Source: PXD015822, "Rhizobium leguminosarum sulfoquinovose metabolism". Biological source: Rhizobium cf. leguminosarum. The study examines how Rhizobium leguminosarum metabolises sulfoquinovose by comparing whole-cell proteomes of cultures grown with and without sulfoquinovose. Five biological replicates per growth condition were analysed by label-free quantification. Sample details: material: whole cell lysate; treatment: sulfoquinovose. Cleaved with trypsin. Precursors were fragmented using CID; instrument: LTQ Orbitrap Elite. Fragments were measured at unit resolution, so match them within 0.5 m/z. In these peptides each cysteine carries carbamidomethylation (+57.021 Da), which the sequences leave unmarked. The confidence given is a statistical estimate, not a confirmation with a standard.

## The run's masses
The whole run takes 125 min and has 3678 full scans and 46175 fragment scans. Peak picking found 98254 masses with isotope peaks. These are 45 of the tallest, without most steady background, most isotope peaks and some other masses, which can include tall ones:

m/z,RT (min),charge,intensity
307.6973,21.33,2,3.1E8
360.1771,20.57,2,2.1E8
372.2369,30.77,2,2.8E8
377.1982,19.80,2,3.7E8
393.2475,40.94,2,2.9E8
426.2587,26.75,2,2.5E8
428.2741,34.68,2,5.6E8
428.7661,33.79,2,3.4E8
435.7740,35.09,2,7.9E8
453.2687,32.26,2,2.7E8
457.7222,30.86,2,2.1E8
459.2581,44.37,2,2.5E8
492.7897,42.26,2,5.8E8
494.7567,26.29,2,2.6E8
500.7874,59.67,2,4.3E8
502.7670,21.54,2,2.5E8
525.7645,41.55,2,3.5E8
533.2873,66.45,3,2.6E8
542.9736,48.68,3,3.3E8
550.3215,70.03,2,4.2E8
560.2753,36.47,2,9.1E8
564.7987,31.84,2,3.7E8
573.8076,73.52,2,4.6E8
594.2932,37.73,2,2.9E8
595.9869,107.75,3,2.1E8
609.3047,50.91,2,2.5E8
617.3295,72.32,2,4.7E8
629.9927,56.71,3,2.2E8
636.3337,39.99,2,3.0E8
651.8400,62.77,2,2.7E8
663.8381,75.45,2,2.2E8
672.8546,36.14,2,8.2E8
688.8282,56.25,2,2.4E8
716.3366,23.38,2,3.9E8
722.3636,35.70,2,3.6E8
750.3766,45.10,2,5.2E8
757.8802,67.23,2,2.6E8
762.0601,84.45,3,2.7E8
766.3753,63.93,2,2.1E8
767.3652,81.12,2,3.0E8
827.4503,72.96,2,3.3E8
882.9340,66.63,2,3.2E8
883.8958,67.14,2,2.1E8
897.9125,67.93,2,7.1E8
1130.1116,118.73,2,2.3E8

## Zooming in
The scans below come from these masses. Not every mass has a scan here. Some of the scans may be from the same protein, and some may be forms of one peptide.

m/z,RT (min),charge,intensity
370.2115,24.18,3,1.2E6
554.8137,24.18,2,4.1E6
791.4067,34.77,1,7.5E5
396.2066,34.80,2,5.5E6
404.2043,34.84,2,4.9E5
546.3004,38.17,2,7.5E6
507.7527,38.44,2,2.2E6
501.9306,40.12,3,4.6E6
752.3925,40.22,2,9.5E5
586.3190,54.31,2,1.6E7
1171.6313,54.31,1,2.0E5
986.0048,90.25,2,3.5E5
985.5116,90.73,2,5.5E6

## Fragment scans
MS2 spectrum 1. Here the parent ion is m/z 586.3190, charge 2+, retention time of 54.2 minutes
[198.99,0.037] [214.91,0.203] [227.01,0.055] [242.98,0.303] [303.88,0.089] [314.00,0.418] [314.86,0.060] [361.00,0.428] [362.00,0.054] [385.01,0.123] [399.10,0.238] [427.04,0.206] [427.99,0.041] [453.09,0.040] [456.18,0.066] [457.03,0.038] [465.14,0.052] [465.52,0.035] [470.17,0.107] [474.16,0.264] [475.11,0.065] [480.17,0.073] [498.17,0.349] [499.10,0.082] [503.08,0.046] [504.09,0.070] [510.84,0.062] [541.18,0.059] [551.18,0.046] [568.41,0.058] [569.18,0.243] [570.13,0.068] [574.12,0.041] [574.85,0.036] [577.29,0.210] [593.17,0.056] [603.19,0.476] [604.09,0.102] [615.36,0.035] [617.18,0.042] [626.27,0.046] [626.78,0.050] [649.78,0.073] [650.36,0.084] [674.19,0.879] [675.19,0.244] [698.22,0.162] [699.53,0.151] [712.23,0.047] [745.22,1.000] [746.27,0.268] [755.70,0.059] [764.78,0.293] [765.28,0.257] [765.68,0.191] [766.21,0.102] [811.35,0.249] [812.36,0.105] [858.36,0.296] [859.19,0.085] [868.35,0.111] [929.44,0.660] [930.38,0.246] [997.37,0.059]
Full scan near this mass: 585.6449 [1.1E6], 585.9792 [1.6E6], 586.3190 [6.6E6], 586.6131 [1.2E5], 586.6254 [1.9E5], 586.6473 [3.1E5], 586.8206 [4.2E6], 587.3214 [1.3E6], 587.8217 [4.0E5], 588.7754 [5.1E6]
Putative IDs:
1) LEALAAELGER [99%]
Protein: 3-oxoacyl-[acyl-carrier-protein] reductase (fabG, A0A7Y2R2H4, Rhizobium laguerreae)
Marked peaks: 214.91 a2; 242.98 b2; 303.88 y2; 314.00 b3; 361.00 y3; 362.00 y3 isotope; 399.10 a4; 427.04 b4; 427.99 b4 isotope; 465.14 y9(2+); 470.17 a5; 474.16 y4; 475.11 y4 isotope; 480.17 b5-H2O; 498.17 b5; 499.10 b5 isotope; 541.18 a6; 551.18 b6-H2O; 569.18 b6; 570.13 b6 isotope; 577.29 p-H2O(2+); 603.19 y5; 604.09 y5 isotope; 674.19 y6; 675.19 y6 isotope; 698.22 b7; 745.22 y7; 746.27 y7 isotope; 811.35 b8; 812.36 b8 isotope; 858.36 y8; 859.19 y8 isotope; 868.35 b9; 929.44 y9; 930.38 y9 isotope; 997.37 b10

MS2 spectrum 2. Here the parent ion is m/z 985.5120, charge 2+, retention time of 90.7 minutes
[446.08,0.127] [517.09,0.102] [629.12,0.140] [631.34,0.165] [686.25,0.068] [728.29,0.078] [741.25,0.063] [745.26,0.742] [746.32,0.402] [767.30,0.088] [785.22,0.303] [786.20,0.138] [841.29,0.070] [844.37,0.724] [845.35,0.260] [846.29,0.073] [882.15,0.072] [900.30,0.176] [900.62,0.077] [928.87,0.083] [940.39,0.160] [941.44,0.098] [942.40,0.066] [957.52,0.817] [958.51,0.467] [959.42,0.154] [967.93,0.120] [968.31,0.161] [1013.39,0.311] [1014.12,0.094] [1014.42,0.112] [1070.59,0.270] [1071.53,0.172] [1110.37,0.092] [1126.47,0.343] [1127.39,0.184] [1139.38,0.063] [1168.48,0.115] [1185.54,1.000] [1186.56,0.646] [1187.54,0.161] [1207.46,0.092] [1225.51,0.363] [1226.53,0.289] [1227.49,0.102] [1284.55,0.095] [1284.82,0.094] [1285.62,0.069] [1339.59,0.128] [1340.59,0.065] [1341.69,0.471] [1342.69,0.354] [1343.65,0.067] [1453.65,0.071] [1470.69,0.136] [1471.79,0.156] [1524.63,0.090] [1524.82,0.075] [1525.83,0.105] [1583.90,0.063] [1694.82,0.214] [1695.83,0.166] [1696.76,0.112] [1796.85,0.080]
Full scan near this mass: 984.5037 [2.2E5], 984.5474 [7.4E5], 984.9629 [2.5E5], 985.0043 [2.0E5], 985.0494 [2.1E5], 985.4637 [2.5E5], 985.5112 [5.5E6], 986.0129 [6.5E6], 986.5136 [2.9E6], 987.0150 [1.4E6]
Putative IDs:
1) AEADLEGVDILVNNAGITR [99%]
Protein: 3-oxoacyl-[acyl-carrier-protein] reductase (fabG, A0A7Y2R2H4, Rhizobium laguerreae)
Marked peaks: 446.08 y4; 517.09 y5; 629.12 b6; 631.34 y6; 686.25 b7; 728.29 y7-NH3; 745.26 y7; 746.32 y7 isotope; 767.30 b8-H2O; 785.22 b8; 786.20 b8 isotope; 844.37 y8; 845.35 y8 isotope; 900.30 b9; 940.39 y9-NH3; 941.44 y9-NH3 isotope; 957.52 y9; 958.51 y9 isotope; 1013.39 b10; 1070.59 y10; 1071.53 y10 isotope; 1126.47 b11; 1127.39 b11 isotope; 1168.48 y11-NH3; 1185.54 y11; 1186.56 y11 isotope; 1207.46 b12-H2O; 1225.51 b12; 1226.53 b12 isotope; 1284.55 y12; 1339.59 b13; 1340.59 b13 isotope; 1341.69 y13; 1342.69 y13 isotope; 1470.69 y14; 1471.79 y14 isotope; 1524.63 b15; 1583.90 y15; 1694.82 b17; 1695.83 b17 isotope

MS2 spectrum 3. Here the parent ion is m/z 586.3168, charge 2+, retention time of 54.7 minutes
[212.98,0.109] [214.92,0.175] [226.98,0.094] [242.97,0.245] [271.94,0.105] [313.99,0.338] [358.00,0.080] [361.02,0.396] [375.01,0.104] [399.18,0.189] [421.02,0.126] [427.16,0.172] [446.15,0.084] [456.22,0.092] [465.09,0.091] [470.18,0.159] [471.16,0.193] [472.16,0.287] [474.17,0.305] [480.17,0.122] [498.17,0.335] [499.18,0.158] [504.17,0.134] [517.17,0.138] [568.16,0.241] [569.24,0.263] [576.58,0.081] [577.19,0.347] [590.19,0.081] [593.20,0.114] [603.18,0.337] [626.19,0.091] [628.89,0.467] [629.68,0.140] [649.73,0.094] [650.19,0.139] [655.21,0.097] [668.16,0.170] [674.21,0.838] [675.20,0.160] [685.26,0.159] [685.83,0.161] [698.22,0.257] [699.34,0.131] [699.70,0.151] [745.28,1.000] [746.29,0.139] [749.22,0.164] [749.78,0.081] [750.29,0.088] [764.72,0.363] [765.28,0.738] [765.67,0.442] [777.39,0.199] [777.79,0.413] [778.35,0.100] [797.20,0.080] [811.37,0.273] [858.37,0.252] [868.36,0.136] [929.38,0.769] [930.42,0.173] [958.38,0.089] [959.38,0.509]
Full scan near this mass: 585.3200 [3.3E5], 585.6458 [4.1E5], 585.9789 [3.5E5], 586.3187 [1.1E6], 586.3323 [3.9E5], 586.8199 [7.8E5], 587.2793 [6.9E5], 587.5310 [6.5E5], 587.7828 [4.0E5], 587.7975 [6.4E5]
The same precursor as scan 1. Recurring here: that scan's b9, y3, y4, y5, y6, y7, y8 and y9.
Putative IDs:
1) LEALAAELGER [99%]
Protein: 3-oxoacyl-[acyl-carrier-protein] reductase (fabG, A0A7Y2R2H4, Rhizobium laguerreae)
Marked peaks: 242.97 b2; 313.99 b3; 361.02 y3; 399.18 a4; 427.16 b4; 474.17 y4; 480.17 b5-H2O; 498.17 b5; 569.24 b6; 577.19 p-H2O(2+); 603.18 y5; 674.21 y6; 675.20 y6 isotope; 698.22 b7; 699.34 b7 isotope; 745.28 y7; 746.29 y7 isotope; 811.37 b8; 858.37 y8; 868.36 b9; 929.38 y9; 930.42 y9 isotope

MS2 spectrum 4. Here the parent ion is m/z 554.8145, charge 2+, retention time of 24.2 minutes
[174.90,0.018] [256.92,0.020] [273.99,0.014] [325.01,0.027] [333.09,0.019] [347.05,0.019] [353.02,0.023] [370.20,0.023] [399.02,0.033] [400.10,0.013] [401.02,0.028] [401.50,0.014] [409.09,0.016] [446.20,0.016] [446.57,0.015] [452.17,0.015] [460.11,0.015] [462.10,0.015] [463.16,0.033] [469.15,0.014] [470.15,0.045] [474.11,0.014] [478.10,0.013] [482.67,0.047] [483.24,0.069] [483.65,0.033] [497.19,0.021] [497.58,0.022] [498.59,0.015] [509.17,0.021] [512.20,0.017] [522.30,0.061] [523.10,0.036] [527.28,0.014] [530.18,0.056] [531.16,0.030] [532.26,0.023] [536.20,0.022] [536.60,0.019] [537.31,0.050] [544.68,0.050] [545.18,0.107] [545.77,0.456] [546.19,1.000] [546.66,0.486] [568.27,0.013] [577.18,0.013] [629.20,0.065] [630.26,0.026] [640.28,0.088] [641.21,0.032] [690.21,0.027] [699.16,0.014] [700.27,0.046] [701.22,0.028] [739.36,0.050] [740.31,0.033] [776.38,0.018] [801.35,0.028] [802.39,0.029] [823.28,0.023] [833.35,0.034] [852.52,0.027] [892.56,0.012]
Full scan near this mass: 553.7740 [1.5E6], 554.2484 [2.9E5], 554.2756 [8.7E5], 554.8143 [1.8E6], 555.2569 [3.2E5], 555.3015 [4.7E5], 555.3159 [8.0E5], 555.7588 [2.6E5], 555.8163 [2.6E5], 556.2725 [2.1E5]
Putative IDs:
1) QGAIVGLHGTR [99%]
Protein: 3-oxoacyl-[acyl-carrier-protein] reductase (fabG, A0A7Y2R2H4, Rhizobium laguerreae)
Marked peaks: 353.02 b4-NH3; 470.15 y4; 509.17 b6-NH3; 546.19 p-H2O(2+); 546.66 p-NH3(2+); 640.28 y6; 641.21 y6 isotope; 739.36 y7; 833.35 b9; 852.52 y8

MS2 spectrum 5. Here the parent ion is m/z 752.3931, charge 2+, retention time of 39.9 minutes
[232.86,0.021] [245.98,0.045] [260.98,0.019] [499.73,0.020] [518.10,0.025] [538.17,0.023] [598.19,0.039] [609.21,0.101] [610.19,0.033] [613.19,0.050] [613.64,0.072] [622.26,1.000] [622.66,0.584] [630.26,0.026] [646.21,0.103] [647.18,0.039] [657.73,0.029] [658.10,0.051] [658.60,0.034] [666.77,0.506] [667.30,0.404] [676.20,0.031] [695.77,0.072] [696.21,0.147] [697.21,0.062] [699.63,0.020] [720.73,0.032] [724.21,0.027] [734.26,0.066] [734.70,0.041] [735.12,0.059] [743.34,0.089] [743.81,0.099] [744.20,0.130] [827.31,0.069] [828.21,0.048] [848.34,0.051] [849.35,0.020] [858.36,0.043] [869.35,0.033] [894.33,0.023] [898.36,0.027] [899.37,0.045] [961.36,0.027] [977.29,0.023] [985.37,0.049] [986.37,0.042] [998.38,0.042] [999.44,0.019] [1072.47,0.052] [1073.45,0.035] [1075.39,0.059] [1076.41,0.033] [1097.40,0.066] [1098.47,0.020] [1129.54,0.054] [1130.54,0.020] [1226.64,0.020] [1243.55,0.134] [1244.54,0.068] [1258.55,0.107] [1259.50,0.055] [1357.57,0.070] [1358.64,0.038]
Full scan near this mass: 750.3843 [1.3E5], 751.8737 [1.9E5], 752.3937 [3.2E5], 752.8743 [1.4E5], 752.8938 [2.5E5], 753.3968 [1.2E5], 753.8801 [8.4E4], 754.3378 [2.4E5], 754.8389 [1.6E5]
Putative IDs:
1) IFPANLSDRDEVK [99%]
Protein: 3-oxoacyl-[acyl-carrier-protein] reductase (fabG, A0A7Y2R2H4, Rhizobium laguerreae)
Marked peaks: 245.98 y2; 538.17 y9(2+); 622.26 y11(2+); 646.21 y5; 647.18 y5 isotope; 696.21 y12(2+); 848.34 y7; 849.35 y7 isotope; 858.36 b8; 961.36 y8; 1075.39 y9; 1076.41 y9 isotope; 1129.54 b10; 1130.54 b10 isotope; 1243.55 y11; 1244.54 y11 isotope; 1258.55 b11; 1259.50 b11 isotope; 1357.57 b12; 1358.64 b12 isotope

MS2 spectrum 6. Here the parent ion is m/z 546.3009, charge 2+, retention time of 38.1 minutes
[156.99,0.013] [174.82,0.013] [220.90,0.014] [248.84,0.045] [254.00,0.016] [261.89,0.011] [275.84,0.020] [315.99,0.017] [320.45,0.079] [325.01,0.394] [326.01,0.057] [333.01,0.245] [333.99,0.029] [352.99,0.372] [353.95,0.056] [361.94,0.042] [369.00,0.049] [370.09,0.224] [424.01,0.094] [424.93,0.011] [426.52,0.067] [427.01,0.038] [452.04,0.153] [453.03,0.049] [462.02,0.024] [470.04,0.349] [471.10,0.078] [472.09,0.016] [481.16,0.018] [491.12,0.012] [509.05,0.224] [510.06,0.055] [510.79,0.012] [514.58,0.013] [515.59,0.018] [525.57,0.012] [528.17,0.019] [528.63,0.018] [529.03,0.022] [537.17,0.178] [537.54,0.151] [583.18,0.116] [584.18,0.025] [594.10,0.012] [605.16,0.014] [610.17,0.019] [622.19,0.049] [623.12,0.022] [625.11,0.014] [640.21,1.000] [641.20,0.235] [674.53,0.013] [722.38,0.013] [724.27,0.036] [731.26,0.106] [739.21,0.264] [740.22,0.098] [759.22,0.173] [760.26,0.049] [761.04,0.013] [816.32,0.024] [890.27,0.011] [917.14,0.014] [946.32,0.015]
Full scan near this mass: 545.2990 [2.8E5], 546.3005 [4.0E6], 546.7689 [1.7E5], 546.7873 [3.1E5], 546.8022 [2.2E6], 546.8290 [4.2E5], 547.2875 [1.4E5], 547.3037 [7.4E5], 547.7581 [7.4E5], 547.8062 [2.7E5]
Against scan 4, the neutral mass is about 17.03 Da lighter. Recurring here: scan 4's y4, y6 and y7. Shifted by that mass: scan 4's b9 to 816.32.
Putative IDs:
1) [Gln->pyro-Glu]-QGAIVGLHGTR [99%]
Protein: 3-oxoacyl-[acyl-carrier-protein] reductase (fabG, A0A7Y2R2H4, Rhizobium laguerreae)
Marked peaks: 320.45 y6(2+); 325.01 a4; 333.01 y3; 352.99 b4; 353.95 b4 isotope; 370.09 y7(2+); 424.01 a5; 426.52 y8(2+); 452.04 b5; 462.02 y9(2+); 470.04 y4; 471.10 y4 isotope; 509.05 b6; 510.06 b6 isotope; 537.17 p-H2O(2+); 583.18 y5; 584.18 y5 isotope; 640.21 y6; 641.20 y6 isotope; 731.26 a8; 739.21 y7; 740.22 y7 isotope; 759.22 b8; 760.26 b8 isotope; 816.32 b9

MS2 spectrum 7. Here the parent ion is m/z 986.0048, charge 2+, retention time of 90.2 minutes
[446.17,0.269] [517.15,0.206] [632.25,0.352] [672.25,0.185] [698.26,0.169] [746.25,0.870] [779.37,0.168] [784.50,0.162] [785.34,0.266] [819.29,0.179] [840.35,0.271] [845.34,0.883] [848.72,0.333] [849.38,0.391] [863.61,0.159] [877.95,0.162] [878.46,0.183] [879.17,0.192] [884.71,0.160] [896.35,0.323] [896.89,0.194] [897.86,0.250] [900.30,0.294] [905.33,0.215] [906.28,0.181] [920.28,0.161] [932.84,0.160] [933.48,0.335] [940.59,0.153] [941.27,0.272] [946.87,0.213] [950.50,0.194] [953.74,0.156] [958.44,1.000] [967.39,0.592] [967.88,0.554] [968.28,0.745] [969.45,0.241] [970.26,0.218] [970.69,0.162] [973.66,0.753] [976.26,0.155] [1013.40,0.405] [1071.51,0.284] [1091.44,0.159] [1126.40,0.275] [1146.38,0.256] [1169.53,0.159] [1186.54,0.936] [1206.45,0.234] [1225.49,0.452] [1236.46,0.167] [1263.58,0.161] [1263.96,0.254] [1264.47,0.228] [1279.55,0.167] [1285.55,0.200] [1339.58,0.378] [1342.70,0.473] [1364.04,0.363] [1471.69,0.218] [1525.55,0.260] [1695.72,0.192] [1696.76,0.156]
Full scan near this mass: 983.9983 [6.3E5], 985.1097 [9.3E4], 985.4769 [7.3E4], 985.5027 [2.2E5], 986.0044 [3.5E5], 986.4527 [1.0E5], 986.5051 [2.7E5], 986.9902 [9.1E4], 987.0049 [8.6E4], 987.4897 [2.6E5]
Against scan 2, this peptide measures about 0.99 Da heavier. Shared peaks include scan 2's b8, b9, b10, b11, b12, b13, y4 and y5.
Putative IDs:
1) AEADLEGVDILVNN[Deamidated]AGITR [90%]
2) AEADLEGVDILVN[Deamidated]NAGITR [5%]
The peaks do not settle the modification site.
Protein: 3-oxoacyl-[acyl-carrier-protein] reductase (fabG, A0A7Y2R2H4, Rhizobium laguerreae)
Marked peaks for the first candidate: 446.17 y4; 517.15 y5; 632.25 y6; 672.25 y13(2+); 746.25 y7; 785.34 b8; 845.34 y8; 900.30 b9; 950.50 y18(2+); 958.44 y9; 1013.40 b10; 1071.51 y10; 1126.40 b11; 1169.53 y11-NH3; 1186.54 y11; 1225.49 b12; 1285.55 y12; 1339.58 b13; 1342.70 y13; 1471.69 y14; 1525.55 b15; 1695.72 b17; 1696.76 b17 isotope

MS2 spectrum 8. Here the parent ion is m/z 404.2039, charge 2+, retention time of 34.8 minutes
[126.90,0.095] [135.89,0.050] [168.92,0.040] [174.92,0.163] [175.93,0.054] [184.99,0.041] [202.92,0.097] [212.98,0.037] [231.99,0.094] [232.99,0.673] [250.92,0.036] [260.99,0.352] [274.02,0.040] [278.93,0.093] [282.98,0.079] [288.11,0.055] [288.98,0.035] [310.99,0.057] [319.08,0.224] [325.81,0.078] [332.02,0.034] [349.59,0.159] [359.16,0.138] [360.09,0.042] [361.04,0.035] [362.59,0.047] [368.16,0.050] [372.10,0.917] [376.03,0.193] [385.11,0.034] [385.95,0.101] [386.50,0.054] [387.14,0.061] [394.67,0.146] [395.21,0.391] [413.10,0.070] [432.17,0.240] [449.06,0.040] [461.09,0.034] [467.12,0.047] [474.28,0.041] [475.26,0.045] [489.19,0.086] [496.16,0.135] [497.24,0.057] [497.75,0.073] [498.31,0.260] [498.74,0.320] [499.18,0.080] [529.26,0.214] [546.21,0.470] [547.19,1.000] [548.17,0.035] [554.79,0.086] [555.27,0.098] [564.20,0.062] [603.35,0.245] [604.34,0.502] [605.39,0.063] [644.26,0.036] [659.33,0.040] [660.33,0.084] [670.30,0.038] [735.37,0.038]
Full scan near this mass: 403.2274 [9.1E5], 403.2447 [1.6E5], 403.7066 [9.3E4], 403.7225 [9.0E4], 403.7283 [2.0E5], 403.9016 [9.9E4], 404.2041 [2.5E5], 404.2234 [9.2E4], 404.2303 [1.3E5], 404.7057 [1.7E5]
Putative IDs:
1) M[Oxidation]LDLSGR [98%]
Protein: 3-oxoacyl-[acyl-carrier-protein] reductase (fabG, A0A7Y2R2H4, Rhizobium laguerreae)
Marked peaks: 174.92 y1; 231.99 y2; 232.99 a2; 260.99 b2; 274.02 y5(2+); 319.08 y3; 376.03 b3; 395.21 p-H2O(2+); 432.17 y4; 461.09 a4; 489.19 b4; 529.26 y5-H2O; 547.19 y5; 660.33 y6

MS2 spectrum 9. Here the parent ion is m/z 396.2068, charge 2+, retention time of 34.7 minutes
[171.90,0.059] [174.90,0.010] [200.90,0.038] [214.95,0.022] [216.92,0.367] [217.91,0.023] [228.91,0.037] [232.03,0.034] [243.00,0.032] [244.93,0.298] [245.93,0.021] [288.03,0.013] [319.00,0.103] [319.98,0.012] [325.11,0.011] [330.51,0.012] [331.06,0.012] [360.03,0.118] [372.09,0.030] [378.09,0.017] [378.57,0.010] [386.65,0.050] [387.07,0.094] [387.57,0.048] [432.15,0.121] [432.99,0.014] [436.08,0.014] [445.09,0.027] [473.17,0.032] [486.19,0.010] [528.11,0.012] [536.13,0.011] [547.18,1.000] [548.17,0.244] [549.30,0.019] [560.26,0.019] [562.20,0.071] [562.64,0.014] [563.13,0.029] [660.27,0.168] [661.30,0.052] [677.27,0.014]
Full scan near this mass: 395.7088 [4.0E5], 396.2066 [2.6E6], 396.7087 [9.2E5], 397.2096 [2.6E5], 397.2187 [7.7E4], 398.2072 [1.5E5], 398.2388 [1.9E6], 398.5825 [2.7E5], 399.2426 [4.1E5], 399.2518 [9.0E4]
Compared with scan 8, this peptide measures about 15.99 Da lighter. The peaks in common include scan 8's y2, y3, y4, y5 and y6. Shifted by that mass: scan 8's b2 to 244.93, b3 to 360.03, b4 to 473.17.
Putative IDs:
1) MLDLSGR [98%]
Protein: 3-oxoacyl-[acyl-carrier-protein] reductase (fabG, A0A7Y2R2H4, Rhizobium laguerreae)
Marked peaks: 214.95 y2-NH3; 216.92 a2 or y4(2+); 232.03 y2; 244.93 b2; 319.00 y3; 360.03 b3; 387.07 p-H2O(2+); 432.15 y4; 432.99 y4 isotope; 473.17 b4; 547.18 y5; 548.17 y5 isotope; 660.27 y6; 661.30 y6 isotope

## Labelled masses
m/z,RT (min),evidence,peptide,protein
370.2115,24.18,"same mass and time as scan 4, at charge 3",QGAIVGLHGTR,fabG
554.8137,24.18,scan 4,QGAIVGLHGTR,fabG
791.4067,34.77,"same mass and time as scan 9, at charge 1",MLDLSGR,fabG
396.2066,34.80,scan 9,MLDLSGR,fabG
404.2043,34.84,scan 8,M[Oxidation]LDLSGR,fabG
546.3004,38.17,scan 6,[Gln->pyro-Glu]-QGAIVGLHGTR,fabG
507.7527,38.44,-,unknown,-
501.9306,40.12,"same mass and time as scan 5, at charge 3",IFPANLSDRDEVK,fabG
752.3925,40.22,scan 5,IFPANLSDRDEVK,fabG
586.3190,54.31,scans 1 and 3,LEALAAELGER,fabG
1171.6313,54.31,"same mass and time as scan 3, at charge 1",LEALAAELGER,fabG
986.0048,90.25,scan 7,AEADLEGVDILVNN[Deamidated]AGITR (site uncertain),fabG
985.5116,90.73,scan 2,AEADLEGVDILVNNAGITR,fabG

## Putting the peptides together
- Scans 1, 2, 3, 4, 5, 6, 7, 8 and 9: 5 peptides of 3-oxoacyl-[acyl-carrier-protein] reductase (fabG, A0A7Y2R2H4, Rhizobium laguerreae). These scans cover residues 1-7, 29-39, 43-53, 56-68 and 74-92 of its 245 residues.